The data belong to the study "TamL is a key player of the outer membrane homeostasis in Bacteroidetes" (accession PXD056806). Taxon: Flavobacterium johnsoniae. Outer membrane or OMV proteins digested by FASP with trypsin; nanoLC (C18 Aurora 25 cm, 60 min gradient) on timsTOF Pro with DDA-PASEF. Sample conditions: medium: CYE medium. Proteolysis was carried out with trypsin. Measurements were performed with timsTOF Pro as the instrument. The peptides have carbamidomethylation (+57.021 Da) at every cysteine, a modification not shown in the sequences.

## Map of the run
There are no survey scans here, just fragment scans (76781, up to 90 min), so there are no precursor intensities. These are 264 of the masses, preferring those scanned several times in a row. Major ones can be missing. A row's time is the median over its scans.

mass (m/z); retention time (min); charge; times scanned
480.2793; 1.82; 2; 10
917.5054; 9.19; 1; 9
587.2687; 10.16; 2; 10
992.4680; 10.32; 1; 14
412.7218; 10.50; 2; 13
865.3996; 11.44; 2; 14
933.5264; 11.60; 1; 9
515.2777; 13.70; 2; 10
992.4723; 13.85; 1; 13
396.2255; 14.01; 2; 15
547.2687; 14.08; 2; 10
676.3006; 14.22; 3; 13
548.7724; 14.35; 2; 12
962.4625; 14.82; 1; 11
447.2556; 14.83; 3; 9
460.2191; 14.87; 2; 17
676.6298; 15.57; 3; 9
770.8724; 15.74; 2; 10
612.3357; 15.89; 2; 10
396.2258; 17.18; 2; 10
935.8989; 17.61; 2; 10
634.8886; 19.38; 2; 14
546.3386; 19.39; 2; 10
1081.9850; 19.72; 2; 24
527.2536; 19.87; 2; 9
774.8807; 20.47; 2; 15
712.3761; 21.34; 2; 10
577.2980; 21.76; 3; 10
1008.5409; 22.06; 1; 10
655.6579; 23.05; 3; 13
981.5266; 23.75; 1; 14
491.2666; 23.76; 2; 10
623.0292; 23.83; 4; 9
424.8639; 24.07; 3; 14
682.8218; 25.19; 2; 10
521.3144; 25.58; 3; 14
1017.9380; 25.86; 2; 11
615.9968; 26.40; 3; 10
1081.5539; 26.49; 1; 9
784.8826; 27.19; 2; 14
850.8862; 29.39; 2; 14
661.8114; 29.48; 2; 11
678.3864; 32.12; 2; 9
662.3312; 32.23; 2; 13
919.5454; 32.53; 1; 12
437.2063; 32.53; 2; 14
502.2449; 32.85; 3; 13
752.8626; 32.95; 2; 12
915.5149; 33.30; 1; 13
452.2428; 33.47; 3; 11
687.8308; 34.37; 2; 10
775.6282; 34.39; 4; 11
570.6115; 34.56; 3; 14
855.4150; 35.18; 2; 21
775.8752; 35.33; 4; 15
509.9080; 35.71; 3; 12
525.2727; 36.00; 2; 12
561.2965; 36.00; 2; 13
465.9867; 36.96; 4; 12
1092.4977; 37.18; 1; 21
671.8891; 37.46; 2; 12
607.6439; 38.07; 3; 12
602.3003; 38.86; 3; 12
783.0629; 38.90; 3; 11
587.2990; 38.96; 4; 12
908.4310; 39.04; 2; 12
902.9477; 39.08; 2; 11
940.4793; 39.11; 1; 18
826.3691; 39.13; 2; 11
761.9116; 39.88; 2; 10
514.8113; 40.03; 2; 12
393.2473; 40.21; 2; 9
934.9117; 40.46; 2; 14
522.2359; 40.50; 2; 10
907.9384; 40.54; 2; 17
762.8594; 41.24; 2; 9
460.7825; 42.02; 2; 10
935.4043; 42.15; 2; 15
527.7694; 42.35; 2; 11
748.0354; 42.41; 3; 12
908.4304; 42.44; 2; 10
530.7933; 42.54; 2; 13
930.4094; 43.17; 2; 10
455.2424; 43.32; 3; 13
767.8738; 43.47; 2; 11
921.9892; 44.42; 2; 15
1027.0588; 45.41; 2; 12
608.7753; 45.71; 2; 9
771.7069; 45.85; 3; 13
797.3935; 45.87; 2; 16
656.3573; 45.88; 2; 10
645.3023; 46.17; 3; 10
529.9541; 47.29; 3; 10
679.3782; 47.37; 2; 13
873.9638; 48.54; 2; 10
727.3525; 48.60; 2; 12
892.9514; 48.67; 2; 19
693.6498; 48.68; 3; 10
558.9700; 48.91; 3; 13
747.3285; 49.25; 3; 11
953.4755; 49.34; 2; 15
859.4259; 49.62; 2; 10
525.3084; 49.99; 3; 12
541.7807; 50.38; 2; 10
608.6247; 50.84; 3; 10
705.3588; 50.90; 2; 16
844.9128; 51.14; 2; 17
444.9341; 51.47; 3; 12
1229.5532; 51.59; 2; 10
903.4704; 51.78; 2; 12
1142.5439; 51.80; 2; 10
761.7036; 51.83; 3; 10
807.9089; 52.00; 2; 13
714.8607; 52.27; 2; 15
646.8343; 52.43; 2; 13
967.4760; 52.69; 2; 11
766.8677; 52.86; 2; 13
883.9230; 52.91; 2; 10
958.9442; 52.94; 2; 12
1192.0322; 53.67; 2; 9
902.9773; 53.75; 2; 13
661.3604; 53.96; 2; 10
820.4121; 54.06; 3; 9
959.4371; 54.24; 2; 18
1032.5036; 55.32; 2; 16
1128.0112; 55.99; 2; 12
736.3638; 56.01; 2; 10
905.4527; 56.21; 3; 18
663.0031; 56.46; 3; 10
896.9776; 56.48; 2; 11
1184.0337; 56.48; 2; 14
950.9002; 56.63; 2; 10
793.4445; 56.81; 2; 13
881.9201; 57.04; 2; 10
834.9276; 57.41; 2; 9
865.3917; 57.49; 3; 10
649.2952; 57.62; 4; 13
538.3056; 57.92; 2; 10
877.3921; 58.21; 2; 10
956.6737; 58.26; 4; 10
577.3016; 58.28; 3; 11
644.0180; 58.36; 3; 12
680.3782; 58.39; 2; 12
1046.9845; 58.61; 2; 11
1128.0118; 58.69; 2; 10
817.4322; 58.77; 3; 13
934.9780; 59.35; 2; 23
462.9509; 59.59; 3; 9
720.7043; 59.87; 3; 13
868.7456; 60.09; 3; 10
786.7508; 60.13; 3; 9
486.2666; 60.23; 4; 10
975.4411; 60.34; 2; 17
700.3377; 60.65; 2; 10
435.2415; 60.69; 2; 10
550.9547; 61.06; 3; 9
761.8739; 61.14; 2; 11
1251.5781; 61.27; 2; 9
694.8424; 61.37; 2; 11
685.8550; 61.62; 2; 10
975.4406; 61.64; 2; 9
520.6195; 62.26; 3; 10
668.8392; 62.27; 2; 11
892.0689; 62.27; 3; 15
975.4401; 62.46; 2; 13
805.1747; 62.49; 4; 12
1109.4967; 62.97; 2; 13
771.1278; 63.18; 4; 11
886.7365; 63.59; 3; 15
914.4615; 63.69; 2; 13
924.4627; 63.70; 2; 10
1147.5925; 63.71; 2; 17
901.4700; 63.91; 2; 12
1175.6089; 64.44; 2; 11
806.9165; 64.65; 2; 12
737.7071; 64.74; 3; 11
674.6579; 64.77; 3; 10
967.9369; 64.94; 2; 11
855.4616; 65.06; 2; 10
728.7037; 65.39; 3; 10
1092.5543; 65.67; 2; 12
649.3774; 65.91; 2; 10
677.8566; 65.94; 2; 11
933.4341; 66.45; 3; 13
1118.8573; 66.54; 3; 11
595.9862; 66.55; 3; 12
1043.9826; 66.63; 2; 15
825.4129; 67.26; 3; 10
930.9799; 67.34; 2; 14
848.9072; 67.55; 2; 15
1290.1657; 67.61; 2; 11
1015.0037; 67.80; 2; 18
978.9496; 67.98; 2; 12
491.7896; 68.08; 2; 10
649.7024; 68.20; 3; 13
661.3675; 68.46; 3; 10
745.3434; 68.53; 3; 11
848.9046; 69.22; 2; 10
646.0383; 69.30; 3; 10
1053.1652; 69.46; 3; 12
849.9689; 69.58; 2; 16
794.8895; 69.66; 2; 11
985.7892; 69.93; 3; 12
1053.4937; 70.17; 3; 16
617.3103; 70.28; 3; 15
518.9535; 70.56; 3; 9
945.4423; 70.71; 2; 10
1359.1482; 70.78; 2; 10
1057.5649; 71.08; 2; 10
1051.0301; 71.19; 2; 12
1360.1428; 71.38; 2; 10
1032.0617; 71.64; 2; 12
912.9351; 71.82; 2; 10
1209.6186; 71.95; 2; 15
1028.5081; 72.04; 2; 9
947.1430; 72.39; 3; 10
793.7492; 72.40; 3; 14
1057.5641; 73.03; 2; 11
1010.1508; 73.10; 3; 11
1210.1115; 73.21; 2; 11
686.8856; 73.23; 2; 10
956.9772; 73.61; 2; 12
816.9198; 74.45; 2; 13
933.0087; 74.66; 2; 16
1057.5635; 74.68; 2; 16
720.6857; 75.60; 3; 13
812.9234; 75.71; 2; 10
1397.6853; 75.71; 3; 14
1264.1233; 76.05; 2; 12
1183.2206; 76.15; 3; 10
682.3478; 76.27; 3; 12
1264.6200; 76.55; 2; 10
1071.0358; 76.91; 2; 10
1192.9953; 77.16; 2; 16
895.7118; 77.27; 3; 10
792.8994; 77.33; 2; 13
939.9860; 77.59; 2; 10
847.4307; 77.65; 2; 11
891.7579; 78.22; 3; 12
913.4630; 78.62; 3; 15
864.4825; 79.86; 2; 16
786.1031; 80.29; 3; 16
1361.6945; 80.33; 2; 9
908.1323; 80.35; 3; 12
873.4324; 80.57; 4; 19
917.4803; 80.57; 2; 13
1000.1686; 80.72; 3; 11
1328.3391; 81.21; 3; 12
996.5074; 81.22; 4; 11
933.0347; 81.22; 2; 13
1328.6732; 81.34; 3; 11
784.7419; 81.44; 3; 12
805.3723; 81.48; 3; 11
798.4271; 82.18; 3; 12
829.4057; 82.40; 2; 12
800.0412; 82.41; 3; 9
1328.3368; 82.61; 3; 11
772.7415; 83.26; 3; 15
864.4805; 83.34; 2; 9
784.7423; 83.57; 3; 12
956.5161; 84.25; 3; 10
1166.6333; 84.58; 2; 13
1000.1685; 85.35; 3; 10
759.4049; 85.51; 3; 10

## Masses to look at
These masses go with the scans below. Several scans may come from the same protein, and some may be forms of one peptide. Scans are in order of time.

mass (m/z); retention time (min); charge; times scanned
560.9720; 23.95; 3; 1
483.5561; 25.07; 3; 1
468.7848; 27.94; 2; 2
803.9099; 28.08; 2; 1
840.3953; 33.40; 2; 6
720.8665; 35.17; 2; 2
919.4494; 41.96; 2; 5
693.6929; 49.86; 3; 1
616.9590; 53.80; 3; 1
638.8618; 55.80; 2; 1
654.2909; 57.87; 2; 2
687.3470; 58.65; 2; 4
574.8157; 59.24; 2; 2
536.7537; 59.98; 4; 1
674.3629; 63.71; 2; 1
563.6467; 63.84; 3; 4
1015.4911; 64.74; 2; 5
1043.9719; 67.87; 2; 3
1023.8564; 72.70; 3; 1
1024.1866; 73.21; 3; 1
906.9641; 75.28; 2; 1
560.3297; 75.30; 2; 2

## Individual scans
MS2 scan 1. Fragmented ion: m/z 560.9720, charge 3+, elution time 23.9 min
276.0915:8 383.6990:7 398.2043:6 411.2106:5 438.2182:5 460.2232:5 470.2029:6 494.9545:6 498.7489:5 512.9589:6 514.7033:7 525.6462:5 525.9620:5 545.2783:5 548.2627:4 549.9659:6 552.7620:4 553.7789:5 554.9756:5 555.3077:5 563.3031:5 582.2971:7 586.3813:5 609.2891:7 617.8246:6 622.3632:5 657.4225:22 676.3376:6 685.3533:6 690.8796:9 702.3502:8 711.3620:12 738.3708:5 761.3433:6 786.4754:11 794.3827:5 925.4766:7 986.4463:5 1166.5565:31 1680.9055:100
Fragment annotation: 586.3813 (y6) | 657.4225 (y7 +A) | 786.4754 (y8 +E) | 622.3632 (y13++) | 690.8796 (y14++ +H) | 512.9589 (y16+++ +GV) | 438.2182 (b5) | 794.3827 (b9) | 548.2627 (b12++ +TEA) | 1166.5565 (b13 +A) | 711.3620 (b16++ +IAA) | 702.3502 (b16-H2O++) | 554.9756 (prec-H2O+++) | 555.3077 (prec-NH3+++) | 1680.9055 (prec)
Sequence: SGGVHGNKGTEAAIAAIK
Conf.: 0.90
Close rivals: nothing close
Protein: 6,7-dimethyl-8-ribityllumazine synthase (ribH, A5FNH3)

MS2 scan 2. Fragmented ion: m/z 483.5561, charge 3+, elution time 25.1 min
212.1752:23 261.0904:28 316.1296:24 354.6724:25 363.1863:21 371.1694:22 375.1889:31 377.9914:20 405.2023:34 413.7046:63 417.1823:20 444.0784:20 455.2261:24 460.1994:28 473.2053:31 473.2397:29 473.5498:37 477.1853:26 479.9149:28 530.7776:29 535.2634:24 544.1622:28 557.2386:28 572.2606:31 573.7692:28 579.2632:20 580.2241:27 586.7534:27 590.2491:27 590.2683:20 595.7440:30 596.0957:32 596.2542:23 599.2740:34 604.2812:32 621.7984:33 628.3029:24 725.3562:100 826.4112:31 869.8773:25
Fragment annotation: 628.3029 (y5) | 725.3562 (y6 +P) | 363.1863 (y6++) | 826.4112 (y7 +T) | 413.7046 (y7++) | 354.6724 (y6-NH3++) | 455.2261 (y8-H2O++) | 621.7984 (y11-H2O++)
Sequence: GMEGFTTPETHNK
Conf.: 0.90
Close rivals: nothing close
Protein: glutaryl-CoA dehydrogenase (ETF) (SAMN05444388_101658, A0A1M5H1K0)

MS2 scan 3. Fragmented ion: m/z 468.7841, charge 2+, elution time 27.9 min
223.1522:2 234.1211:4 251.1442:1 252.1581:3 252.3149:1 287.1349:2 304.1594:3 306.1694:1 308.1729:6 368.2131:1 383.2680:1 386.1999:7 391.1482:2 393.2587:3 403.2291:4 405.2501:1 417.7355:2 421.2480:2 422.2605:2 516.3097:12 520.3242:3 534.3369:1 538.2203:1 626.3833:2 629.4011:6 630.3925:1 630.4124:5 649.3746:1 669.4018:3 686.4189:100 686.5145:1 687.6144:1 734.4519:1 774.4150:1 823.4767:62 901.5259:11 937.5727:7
Fragment annotation: 304.1594 (y2 +ER) | 403.2291 (y3 +V) | 516.3097 (y4 +I) | 629.4011 (y5 +L) | 686.4189 (y6 +G) | 823.4767 (y7 +H) | 308.1729 (b3 +IHG) | 421.2480 (b4 +L) | 534.3369 (b5 +I) | 287.1349 (y2-NH3) | 386.1999 (y3-NH3) | 669.4018 (y6-NH3) | 223.1522 (a2) | 393.2587 (a4)
Sequence: IHGLIVER
Conf.: 0.99
Close rivals: nothing close
Protein: glutaryl-CoA dehydrogenase (ETF) (SAMN05444388_101658, A0A1M5H1K0)

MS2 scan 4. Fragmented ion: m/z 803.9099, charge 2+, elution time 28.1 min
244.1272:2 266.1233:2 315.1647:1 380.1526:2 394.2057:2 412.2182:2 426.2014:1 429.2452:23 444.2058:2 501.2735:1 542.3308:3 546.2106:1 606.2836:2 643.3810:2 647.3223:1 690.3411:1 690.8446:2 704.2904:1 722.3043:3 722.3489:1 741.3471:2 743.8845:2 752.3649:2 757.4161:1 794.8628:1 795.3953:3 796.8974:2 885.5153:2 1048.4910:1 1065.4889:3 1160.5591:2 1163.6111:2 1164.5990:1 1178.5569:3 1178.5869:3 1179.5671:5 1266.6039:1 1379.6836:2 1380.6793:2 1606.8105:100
Fragment annotation: 429.2452 (y4) | 542.3308 (y5 +I) | 643.3810 (y6 +T) | 757.4161 (y7 +N) | 885.5153 (y8 +K) | 1163.6111 (y10 +YD) | 1379.6836 (y12 +SE) | 690.3411 (y12++) | 315.1647 (b3 +NLS) | 444.2058 (b4 +E) | 722.3043 (b6 +YD) | 1065.4889 (b9 +KNT) | 1178.5569 (b10 +I) | 412.2182 (y4-NH3) | 426.2014 (b4-H2O) | 704.2904 (b6-H2O) | 1160.5591 (b10-H2O) | 722.3489 (b13-NH3++) | 795.3953 (prec-NH3++) | 1606.8105 (prec) | 690.8446 (y12++ 13C) | 1179.5671 (b10 13C) | 1380.6793 (y12 13C)
Sequence: NLSEYDKNTIPNAK
Conf.: 0.99
Close rivals: nothing close
Protein: 6,7-dimethyl-8-ribityllumazine synthase (ribH, A5FNH3)

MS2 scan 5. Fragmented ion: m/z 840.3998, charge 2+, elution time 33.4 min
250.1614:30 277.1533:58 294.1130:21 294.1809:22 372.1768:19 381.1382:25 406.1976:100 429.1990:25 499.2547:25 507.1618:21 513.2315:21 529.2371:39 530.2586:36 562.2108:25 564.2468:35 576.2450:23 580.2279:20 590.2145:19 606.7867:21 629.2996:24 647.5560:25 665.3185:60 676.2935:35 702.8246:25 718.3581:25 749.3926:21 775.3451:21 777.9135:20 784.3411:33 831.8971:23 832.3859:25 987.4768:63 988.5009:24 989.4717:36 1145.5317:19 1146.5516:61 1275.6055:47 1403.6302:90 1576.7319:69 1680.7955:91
Fragment annotation: 530.2586 (y4) | 987.4768 (y9) | 1145.5317 (y11 +GT) | 1403.6302 (y13 +EE) | 277.1533 (b2 +IY) | 406.1976 (b3 +E) | 513.2315 (y4-NH3) | 775.3451 (y14-NH3++)
Sequence: IYEEGTPTGTTYYGK
Conf.: 0.90
Close rivals: nothing close
Protein: TonB-dependent receptor, plug (Fjoh_0150, A5FNN2)

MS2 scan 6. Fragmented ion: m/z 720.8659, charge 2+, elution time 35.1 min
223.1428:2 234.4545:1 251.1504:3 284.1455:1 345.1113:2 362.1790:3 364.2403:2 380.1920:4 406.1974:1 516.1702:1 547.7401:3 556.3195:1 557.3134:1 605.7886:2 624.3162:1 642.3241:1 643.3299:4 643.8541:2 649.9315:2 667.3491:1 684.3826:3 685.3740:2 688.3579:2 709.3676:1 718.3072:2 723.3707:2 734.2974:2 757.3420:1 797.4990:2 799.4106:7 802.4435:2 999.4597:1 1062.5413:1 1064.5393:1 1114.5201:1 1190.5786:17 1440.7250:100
Fragment annotation: 556.3195 (y5) | 684.3826 (y6 +Q) | 799.4106 (y7 +D) | 1190.5786 (y10 +EYV) | 251.1504 (b2 +HI) | 380.1920 (b3 +E) | 642.3241 (b5 +YV) | 999.4597 (b8 +DQN) | 667.3491 (y6-NH3) | 643.3299 (y11-H2O++) | 362.1790 (b3-H2O) | 624.3162 (b5-H2O) | 1440.7250 (prec) | 406.1974 (int IEY)
Sequence: HIEYVDQNPIGR
Conf.: 0.99
Close rivals: nothing close
Protein: UvrABC system protein A (SAMN05444388_105175, A0A1M7BNG6)

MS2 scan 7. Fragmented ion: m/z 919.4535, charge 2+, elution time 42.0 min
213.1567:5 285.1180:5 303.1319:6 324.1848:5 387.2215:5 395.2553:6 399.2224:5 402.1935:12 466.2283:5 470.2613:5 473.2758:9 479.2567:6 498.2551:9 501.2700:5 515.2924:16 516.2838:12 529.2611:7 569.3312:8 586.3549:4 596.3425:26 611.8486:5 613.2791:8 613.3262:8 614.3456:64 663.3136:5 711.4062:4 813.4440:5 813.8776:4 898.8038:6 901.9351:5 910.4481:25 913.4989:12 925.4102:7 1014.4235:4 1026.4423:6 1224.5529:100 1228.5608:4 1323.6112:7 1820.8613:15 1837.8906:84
Fragment annotation: 925.4102 (y8) | 1026.4423 (y9 +T) | 1224.5529 (y11 +PT) | 1323.6112 (y12 +V) | 213.1567 (b2 +IV) | 387.2215 (b4 +SS) | 515.2924 (b5 +Q) | 614.3456 (b6 +V) | 711.4062 (b7 +P) | 913.4989 (b9 +TT) | 498.2551 (b5-NH3) | 596.3425 (b6-H2O) | 586.3549 (a6) | 910.4481 (prec-H2O++) | 1837.8906 (prec) | 285.1180 (int SSQ-H2O) | 303.1319 (int SSQ) | 399.2224 (int VPTT)
Sequence: IVSSQVPTTTDANDSFR
Conf.: 0.90
Close rivals: nothing close
Protein: Hypothetical lipoprotein (Fjoh_2510, A5FGY9)

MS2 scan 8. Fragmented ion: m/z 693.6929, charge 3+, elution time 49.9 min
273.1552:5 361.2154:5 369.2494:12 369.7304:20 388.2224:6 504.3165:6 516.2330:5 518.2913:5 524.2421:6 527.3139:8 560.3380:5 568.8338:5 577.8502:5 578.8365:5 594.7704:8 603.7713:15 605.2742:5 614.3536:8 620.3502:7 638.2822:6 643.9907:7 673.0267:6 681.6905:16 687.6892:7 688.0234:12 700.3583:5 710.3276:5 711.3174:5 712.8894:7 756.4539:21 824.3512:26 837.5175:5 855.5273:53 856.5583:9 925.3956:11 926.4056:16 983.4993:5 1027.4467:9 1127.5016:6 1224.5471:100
Against scan 7, the neutral mass is about 241.16 Da heavier. Recurring here: scan 7's y8 and y11. Moved by the same mass: that scan's b5 to 756.4539 (b7 here), b6 to 855.5273 (b8 here).
Fragment annotation: 524.2421 (y4) | 638.2822 (y5 +N) | 824.3512 (y7 +DA) | 925.3956 (y8 +T) | 1127.5016 (y10 +TT) | 1224.5471 (y11 +P) | 983.4993 (y18++) | 756.4539 (b7) | 855.5273 (b8 +V) | 527.3139 (b10++ +PT) | 577.8502 (b11++ +T) | 603.7713 (y11-H2O++) | 369.7304 (b7-H2O++) | 837.5175 (b8-H2O) | 568.8338 (b11-H2O++) | 712.8894 (b14-NH3++) | 687.6892 (prec-H2O+++) | 688.0234 (prec-NH3+++)
Sequence: IKIVSSQVPTTTDANDSFR
Conf.: 0.99
Close rivals: nothing close
Protein: Hypothetical lipoprotein (Fjoh_2510, A5FGY9)

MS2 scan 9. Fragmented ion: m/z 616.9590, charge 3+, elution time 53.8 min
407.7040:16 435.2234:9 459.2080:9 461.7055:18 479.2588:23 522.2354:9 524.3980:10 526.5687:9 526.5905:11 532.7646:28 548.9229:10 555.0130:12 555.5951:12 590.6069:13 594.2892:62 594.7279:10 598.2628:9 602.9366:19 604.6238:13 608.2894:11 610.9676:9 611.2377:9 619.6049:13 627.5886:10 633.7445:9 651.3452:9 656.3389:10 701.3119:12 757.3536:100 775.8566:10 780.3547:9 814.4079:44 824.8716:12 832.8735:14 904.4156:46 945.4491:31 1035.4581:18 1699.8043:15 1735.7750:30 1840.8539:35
Fragment annotation: 479.2588 (y4) | 594.2892 (y5 +D) | 757.3536 (y6 +Y) | 904.4156 (y7 +F) | 1035.4581 (y8 +M) | 832.8735 (y14++) | 1735.7750 (y15 +A) | 656.3389 (b6) | 814.4079 (b8 +SA) | 407.7040 (b8++) | 945.4491 (b9 +M)
Sequence: LADNKNSAMFYDFNAK
Conf.: 0.99
Close rivals: nothing close
Protein: TonB-dependent receptor, plug (Fjoh_0150, A5FNN2)

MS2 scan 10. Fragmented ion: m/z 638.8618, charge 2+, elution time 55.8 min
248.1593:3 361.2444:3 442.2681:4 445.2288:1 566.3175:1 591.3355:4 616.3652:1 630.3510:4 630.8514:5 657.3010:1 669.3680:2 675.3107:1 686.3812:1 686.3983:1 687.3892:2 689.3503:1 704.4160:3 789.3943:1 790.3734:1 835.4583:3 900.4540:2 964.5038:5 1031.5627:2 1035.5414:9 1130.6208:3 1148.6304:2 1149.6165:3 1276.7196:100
Fragment annotation: 248.1593 (y2 +TK) | 361.2444 (y3 +I) | 591.3355 (y5 +TE) | 704.4160 (y6 +I) | 835.4583 (y7 +M) | 964.5038 (y8 +E) | 1035.5414 (y9 +A) | 1148.6304 (y10 +L) | 442.2681 (b4) | 686.3983 (b6 +MI) | 1130.6208 (b10) | 687.3892 (y6-NH3) | 669.3680 (b6-NH3) | 630.3510 (prec-NH3++) | 1276.7196 (prec) | 445.2288 (int TEIT) | 630.8514 (prec-NH3++ 13C)
Sequence: KLAEMITEITK
Conf.: 0.99
Close rivals: nothing close
Protein: glutaryl-CoA dehydrogenase (ETF) (SAMN05444388_101658, A0A1M5H1K0)

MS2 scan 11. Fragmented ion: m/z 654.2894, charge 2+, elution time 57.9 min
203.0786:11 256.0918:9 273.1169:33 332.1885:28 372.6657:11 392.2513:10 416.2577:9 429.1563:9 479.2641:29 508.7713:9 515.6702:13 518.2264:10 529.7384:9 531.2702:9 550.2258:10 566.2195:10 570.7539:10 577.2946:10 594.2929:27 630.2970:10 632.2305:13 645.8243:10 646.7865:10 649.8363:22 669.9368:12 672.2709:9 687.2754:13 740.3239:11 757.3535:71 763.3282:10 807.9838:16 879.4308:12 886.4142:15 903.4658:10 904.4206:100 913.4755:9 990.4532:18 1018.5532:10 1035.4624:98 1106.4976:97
Against scan 9, the neutral mass is about 541.29 Da lighter. Shared peaks include scan 9's y4, y5, y6, y7 and y8. Moved by the same mass: that scan's b8 to 273.1169 (b3 here).
Fragment annotation: 332.1885 (y3 +NAK) | 479.2641 (y4 +F) | 594.2929 (y5 +D) | 757.3535 (y6 +Y) | 904.4206 (y7 +F) | 1035.4624 (y8 +M) | 518.2264 (y8++) | 1106.4976 (y9 +A) | 273.1169 (b3 +NSA) | 740.3239 (y6-NH3) | 886.4142 (y7-H2O) | 256.0918 (b3-NH3)
Sequence: NSAMFYDFNAK
Conf.: 0.99
Close rivals: nothing close
Protein: TonB-dependent receptor, plug (Fjoh_0150, A5FNN2)

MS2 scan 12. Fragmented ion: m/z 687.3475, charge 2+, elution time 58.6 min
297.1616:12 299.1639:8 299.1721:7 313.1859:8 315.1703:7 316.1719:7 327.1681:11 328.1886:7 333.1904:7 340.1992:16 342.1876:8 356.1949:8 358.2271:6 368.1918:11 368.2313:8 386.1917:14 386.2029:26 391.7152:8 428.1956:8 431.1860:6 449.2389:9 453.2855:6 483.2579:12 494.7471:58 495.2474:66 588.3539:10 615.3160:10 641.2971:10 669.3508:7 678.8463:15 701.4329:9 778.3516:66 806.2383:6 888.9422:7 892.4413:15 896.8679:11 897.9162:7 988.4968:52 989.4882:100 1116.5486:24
Fragment annotation: 333.1904 (y3 +SAR) | 778.3516 (y7) | 988.4968 (y9 +PL) | 494.7471 (y9++) | 1116.5486 (y11 +GA) | 615.3160 (y12++ +L) | 315.1703 (b4) | 386.2029 (b5 +A) | 483.2579 (b6 +P) | 431.1860 (y4-NH3) | 297.1616 (b4-H2O) | 368.1918 (b5-H2O) | 299.1721 (int GLGA) | 428.1956 (int PLGC) | 495.2474 (y9++ 13C)
Sequence: SGLGAPLGCLDSAR
Conf.: 0.99
Close rivals: nothing close
Protein: glutaryl-CoA dehydrogenase (ETF) (SAMN05444388_101658, A0A1M5H1K0)

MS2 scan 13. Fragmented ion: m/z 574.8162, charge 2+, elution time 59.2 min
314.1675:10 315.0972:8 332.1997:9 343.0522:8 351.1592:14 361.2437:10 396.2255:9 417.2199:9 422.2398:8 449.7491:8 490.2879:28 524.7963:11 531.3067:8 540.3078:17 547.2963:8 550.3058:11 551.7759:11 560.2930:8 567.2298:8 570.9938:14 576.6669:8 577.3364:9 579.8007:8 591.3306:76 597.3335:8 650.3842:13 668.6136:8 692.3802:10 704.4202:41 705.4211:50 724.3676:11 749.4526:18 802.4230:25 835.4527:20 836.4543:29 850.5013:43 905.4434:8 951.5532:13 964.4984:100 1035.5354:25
Relative to scan 10, the neutral mass is about 128.09 Da lighter. Shared peaks include that scan's y3, y5, y6, y7, y8 and y9.
Fragment annotation: 361.2437 (y3 +ITK) | 490.2879 (y4 +E) | 591.3306 (y5 +T) | 704.4202 (y6 +I) | 835.4527 (y7 +M) | 964.4984 (y8 +E) | 1035.5354 (y9 +A) | 314.1675 (b3 +LAE)
Sequence: LAEMITEITK
Conf.: 0.99
Close rivals: nothing close
Protein: glutaryl-CoA dehydrogenase (ETF) (SAMN05444388_101658, A0A1M5H1K0)

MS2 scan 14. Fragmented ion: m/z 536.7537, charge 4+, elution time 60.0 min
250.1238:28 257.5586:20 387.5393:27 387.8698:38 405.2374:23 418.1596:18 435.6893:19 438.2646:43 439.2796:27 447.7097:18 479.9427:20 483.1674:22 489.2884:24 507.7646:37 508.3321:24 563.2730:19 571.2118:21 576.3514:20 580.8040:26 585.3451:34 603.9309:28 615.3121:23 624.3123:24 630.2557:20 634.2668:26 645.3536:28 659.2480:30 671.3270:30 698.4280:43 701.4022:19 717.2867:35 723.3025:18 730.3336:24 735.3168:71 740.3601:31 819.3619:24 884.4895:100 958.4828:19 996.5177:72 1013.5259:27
Fragment annotation: 438.2646 (y3 +YKK) | 585.3451 (y4 +F) | 698.4280 (y5 +L) | 884.4895 (y7 +GE) | 1013.5259 (y8 +E) | 580.8040 (y9++ +F) | 387.5393 (y9+++) | 624.3123 (y10++ +S) | 405.2374 (y6-H2O++) | 996.5177 (y8-NH3) | 615.3121 (y10-H2O++) | 717.2867 (b6-NH3) | 387.8698 (y9+++ 13C)
Sequence: NFKDNDYSFEGELFYKK
Conf.: 0.90
Close rivals: nothing close
Protein: TonB-dependent receptor, plug (Fjoh_0150, A5FNN2)

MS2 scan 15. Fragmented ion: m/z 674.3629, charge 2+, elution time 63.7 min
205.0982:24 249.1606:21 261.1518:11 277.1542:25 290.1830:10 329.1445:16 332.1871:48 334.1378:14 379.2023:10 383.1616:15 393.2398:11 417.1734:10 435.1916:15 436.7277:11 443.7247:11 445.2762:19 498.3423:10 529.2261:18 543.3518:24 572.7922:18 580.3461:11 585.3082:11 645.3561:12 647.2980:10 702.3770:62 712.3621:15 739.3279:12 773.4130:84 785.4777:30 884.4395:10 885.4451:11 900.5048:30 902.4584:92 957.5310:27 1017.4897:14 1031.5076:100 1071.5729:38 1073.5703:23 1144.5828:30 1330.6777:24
Fragment annotation: 543.3518 (y5) | 785.4777 (y7 +LE) | 393.2398 (y7++) | 900.5048 (y8 +D) | 957.5310 (y9 +G) | 1071.5729 (y10 +N) | 277.1542 (b2 +YL) | 249.1606 (a2)
Sequence: YLNGDLEISVPK
Conf.: 0.90
Close rivals: nothing close
Protein: UvrABC system protein A (SAMN05444388_105175, A0A1M7BNG6)
Likely also present: GFLEEAQEIANK (2+, m/z 674.84): 205.0982 (b2) | 445.2762 (y4) | 702.3770 (y6) | 773.4130 (y7) | 902.4584 (y8) | 1017.4897 (b9) | 1031.5076 (y9) | 1144.5828 (y10)

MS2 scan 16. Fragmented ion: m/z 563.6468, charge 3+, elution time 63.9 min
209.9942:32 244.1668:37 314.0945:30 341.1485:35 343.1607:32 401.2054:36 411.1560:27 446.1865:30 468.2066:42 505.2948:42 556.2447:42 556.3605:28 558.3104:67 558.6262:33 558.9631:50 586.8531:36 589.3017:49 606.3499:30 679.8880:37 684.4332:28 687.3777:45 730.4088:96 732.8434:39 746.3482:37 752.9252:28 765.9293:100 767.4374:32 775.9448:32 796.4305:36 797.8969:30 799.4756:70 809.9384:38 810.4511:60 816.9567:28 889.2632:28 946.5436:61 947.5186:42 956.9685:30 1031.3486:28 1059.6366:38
Fragment annotation: 244.1668 (y2 +PK) | 684.4332 (y6) | 799.4756 (y7 +D) | 946.5436 (y8 +F) | 1059.6366 (y9 +I) | 586.8531 (y10++ +L) | 679.8880 (y12++ +GE) | 730.4088 (y13++ +T) | 765.9293 (y14++ +A) | 401.2054 (int TGEL)
Sequence: ASATGELIFDNVKVPK
Conf.: 0.99
Close rivals: nothing close
Protein: glutaryl-CoA dehydrogenase (ETF) (SAMN05444388_101658, A0A1M5H1K0)

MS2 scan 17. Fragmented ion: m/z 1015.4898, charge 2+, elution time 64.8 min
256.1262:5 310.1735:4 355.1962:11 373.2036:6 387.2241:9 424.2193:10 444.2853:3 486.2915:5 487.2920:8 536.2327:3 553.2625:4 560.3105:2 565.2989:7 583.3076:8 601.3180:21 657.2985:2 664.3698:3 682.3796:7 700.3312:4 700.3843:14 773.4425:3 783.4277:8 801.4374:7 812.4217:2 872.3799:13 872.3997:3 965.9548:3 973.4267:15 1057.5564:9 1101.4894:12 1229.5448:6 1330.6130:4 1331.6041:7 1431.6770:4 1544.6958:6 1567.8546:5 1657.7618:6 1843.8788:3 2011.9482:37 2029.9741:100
Fragment annotation: 310.1735 (y2 +YK) | 424.2193 (y3 +N) | 553.2625 (y4 +E) | 700.3312 (y5 +F) | 872.3799 (y7 +GD) | 973.4267 (y8 +T) | 1101.4894 (y9 +Q) | 1229.5448 (y10 +Q) | 1330.6130 (y11 +T) | 1544.6958 (y13 +DV) | 1657.7618 (y14 +L) | 1843.8788 (y16 +SV) | 965.9548 (y17++ +S) | 373.2036 (b4) | 486.2915 (b5 +L) | 601.3180 (b6 +D) | 700.3843 (b7 +V) | 801.4374 (b8 +T) | 1057.5564 (b10 +QQ) | 536.2327 (y4-NH3) | 657.2985 (y11-NH3++) | 256.1262 (b3-H2O) | 355.1962 (b4-H2O) | 583.3076 (b6-H2O) | 682.3796 (b7-H2O) | 783.4277 (b8-H2O) | 773.4425 (a8) | 2029.9741 (prec) | 387.2241 (int SSVL)
Sequence: VSSVLDVTQQTGDFENYK
Conf.: 0.99
Close rivals: nothing close
Protein: TonB-dependent receptor, plug (Fjoh_0150, A5FNN2)

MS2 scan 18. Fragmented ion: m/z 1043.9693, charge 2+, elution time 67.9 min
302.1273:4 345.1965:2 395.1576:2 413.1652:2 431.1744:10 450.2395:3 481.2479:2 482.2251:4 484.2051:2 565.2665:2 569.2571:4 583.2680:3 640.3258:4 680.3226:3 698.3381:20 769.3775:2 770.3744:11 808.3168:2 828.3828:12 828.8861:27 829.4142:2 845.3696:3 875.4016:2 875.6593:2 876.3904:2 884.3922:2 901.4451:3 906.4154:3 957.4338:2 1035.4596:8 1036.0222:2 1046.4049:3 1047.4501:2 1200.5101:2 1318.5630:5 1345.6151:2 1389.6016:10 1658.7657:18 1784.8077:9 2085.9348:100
Fragment annotation: 482.2251 (y4) | 569.2571 (y5 +S) | 1318.5630 (y11) | 1389.6016 (y12 +A) | 828.8861 (y15++ +PGI) | 431.1744 (b4) | 698.3381 (b7 +PGI) | 769.3775 (b8 +A) | 884.3922 (b9 +N[Deamidated]) | 828.3828 (y7-NH3) | 413.1652 (b4-H2O) | 680.3226 (b7-H2O) | 1035.4596 (prec-NH3++)
Sequence: TAEEPGIAN[Deamidated]GDWYLSGYDK
Conf.: 0.85
Close rivals: none of these (0.15)
Protein: TonB-dependent receptor, plug (Fjoh_0150, A5FNN2)

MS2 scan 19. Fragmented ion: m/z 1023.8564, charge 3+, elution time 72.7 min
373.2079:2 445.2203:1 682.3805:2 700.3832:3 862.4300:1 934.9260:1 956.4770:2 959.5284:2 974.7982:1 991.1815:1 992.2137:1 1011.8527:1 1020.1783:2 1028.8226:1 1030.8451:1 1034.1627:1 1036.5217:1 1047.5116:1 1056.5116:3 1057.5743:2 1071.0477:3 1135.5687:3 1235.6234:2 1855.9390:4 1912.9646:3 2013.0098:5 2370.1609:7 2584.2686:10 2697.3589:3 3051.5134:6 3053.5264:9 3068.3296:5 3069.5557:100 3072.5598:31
Relative to scan 17, the neutral mass is about 1039.58 Da heavier. Recurring here: scan 17's b4 and b7. Moved by the same mass: scan 17's y8 to 2013.0098 (y19 here), y11 to 2370.1609 (y22 here), y13 to 2584.2686 (y24 here), y14 to 2697.3589 (y25 here).
Fragment annotation: 959.5284 (y10) | 956.4770 (y18++) | 2013.0098 (y19 +T) | 1071.0477 (y20++ +Q) | 2370.1609 (y22 +TQ) | 2584.2686 (y24 +DV) | 2697.3589 (y25 +L) | 373.2079 (b4) | 700.3832 (b7 +LDV) | 682.3805 (b7-H2O) | 1047.5116 (b19-NH3++) | 3069.5557 (prec)
Sequence: VSSVLDVTQQTGDFENYKVNGGIGVISSR
Conf.: 0.90
Close rivals: nothing close
Protein: TonB-dependent receptor, plug (Fjoh_0150, A5FNN2)

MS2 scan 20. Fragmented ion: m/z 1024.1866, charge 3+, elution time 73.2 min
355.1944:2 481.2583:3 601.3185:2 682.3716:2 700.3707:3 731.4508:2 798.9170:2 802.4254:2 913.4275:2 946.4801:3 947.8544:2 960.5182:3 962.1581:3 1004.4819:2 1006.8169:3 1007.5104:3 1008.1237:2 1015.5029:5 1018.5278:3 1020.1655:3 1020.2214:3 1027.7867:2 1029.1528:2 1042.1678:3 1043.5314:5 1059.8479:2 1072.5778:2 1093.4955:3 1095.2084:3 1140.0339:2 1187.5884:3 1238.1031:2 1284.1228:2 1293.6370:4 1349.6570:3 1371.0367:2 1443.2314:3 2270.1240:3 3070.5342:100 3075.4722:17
Fragment annotation: 731.4508 (y7) | 1007.5104 (y19++) | 2270.1240 (y21 +QQ) | 1349.6570 (y25++) | 962.1581 (y27+++ +SV) | 601.3185 (b6) | 1284.1228 (y24-H2O++) | 355.1944 (b4-H2O) | 682.3716 (b7-H2O) | 1018.5278 (prec-NH3+++)
Sequence: VSSVLDVTQQTGDFEDYKVNGGIGVISSR
Conf.: 0.60
Close rivals: none of these (0.40)
Protein: TonB-dependent receptor, plug (Fjoh_0150, A5FNN2) (or a close relative), if the peptide is right

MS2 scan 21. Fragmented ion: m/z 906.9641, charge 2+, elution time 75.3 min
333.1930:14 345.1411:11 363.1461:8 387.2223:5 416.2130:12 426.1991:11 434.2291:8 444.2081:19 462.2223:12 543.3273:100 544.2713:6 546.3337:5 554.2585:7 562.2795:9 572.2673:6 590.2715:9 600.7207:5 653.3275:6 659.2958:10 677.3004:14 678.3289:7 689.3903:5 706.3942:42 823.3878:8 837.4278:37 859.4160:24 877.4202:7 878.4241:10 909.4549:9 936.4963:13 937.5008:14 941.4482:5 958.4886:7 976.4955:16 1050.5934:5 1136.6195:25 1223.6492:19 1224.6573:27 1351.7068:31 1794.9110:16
Fragment annotation: 333.1930 (y2 +WK) | 543.3273 (y4 +PI) | 706.3942 (y5 +Y) | 837.4278 (y6 +M) | 936.4963 (y7 +V) | 1136.6195 (y9 +SL) | 1223.6492 (y10 +S) | 1351.7068 (y11 +Q) | 363.1461 (b4) | 462.2223 (b5 +V) | 590.2715 (b6 +Q) | 677.3004 (b7 +S) | 877.4202 (b9 +SL) | 976.4955 (b10 +V) | 345.1411 (b4-H2O) | 444.2081 (b5-H2O) | 572.2673 (b6-H2O) | 659.2958 (b7-H2O) | 859.4160 (b9-H2O) | 958.4886 (b10-H2O) | 562.2795 (a6) | 387.2223 (int SSLV) | 416.2130 (int QSSL) | 937.5008 (y7 13C) | 1224.6573 (y10 13C)
Sequence: STSSVQSSLVMYPIWK
Conf.: 0.99
Close rivals: nothing close
Protein: glutaryl-CoA dehydrogenase (ETF) (SAMN05444388_101658, A0A1M5H1K0)

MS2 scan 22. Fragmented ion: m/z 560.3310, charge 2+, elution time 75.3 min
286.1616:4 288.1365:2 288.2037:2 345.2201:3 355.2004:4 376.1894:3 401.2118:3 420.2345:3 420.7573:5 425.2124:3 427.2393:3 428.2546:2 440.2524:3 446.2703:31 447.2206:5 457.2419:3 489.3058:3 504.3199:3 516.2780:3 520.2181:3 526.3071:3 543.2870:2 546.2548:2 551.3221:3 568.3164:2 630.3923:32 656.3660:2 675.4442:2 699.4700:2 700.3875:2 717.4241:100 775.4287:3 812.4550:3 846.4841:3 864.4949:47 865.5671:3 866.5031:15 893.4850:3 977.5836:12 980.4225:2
Fragment annotation: 288.2037 (y2 +LR) | 345.2201 (y3 +G) | 446.2703 (y4 +T) | 630.3923 (y6 +AL) | 717.4241 (y7 +S) | 864.4949 (y8 +F) | 977.5836 (y9 +L) | 775.4287 (b8) | 428.2546 (y4-H2O) | 700.3875 (y7-NH3) | 846.4841 (y8-H2O) | 543.2870 (b6-H2O) | 656.3660 (b7-H2O) | 551.3221 (prec-H2O++)
Sequence: AALFSALTGLR
Conf.: 0.99
Close rivals: nothing close
Protein: Recombinase (BKM63_14110, A0A1J7BSI9)

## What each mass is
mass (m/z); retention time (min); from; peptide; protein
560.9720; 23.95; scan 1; SGGVHGNKGTEAAIAAIK; ribH
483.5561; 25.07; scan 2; GMEGFTTPETHNK; glutaryl-CoA dehydrogenase (ETF) (A0A1M5H1K0)
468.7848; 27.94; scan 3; IHGLIVER; glutaryl-CoA dehydrogenase (ETF) (A0A1M5H1K0)
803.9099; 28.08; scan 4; NLSEYDKNTIPNAK; ribH
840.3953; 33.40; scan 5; IYEEGTPTGTTYYGK; TonB-dependent receptor, plug (A5FNN2)
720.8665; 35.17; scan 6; HIEYVDQNPIGR; UvrABC system protein A (A0A1M7BNG6)
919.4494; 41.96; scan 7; IVSSQVPTTTDANDSFR; Hypothetical lipoprotein (A5FGY9)
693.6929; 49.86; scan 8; IKIVSSQVPTTTDANDSFR; Hypothetical lipoprotein (A5FGY9)
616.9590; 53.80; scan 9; LADNKNSAMFYDFNAK; TonB-dependent receptor, plug (A5FNN2)
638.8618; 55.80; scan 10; KLAEMITEITK; glutaryl-CoA dehydrogenase (ETF) (A0A1M5H1K0)
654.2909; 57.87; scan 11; NSAMFYDFNAK; TonB-dependent receptor, plug (A5FNN2)
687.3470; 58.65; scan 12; SGLGAPLGCLDSAR; glutaryl-CoA dehydrogenase (ETF) (A0A1M5H1K0)
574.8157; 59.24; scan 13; LAEMITEITK; glutaryl-CoA dehydrogenase (ETF) (A0A1M5H1K0)
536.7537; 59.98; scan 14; NFKDNDYSFEGELFYKK; TonB-dependent receptor, plug (A5FNN2)
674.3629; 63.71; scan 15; YLNGDLEISVPK; UvrABC system protein A (A0A1M7BNG6)
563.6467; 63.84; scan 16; ASATGELIFDNVKVPK; glutaryl-CoA dehydrogenase (ETF) (A0A1M5H1K0)
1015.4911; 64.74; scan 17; VSSVLDVTQQTGDFENYK; TonB-dependent receptor, plug (A5FNN2)
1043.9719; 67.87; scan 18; TAEEPGIAN[Deamidated]GDWYLSGYDK; TonB-dependent receptor, plug (A5FNN2)
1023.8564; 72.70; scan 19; VSSVLDVTQQTGDFENYKVNGGIGVISSR; TonB-dependent receptor, plug (A5FNN2)
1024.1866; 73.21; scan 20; VSSVLDVTQQTGDFEDYKVNGGIGVISSR (uncertain); TonB-dependent receptor, plug (A5FNN2) (or a close relative), if the peptide is right
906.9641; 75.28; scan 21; STSSVQSSLVMYPIWK; glutaryl-CoA dehydrogenase (ETF) (A0A1M5H1K0)
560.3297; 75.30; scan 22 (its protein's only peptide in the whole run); AALFSALTGLR; Recombinase (A0A1J7BSI9) (rests on one peptide)

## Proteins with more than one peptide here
- Scans 1 and 4: 2 peptides of 6,7-dimethyl-8-ribityllumazine synthase (ribH, A5FNH3). These scans cover residues 7-20 and 137-154 of its 190 residues.
- Scans 2, 3, 10, 12, 13, 16 and 21: 7 peptides of glutaryl-CoA dehydrogenase (ETF) (SAMN05444388_101658, A0A1M5H1K0). These scans cover residues 98-113, 190-210, 215-230, 238-251 and 292-302 of its 393 residues.
- Scans 5, 9, 11, 14, 17, 18 and 19: 7 peptides of TonB-dependent receptor, plug (Fjoh_0150, A5FNN2). These scans cover residues 303-331, 360-375, 559-573, 647-663 and 726-744 of its 872 residues. Scan 20 may belong here too.
- Scans 6 and 15: 2 peptides of UvrABC system protein A (SAMN05444388_105175, A0A1M7BNG6). These scans cover residues 581-592 and 672-683 of its 931 residues.
- Scans 7 and 8: 2 peptides of Hypothetical lipoprotein (Fjoh_2510, A5FGY9). These scans cover residues 125-143 of its 335 residues.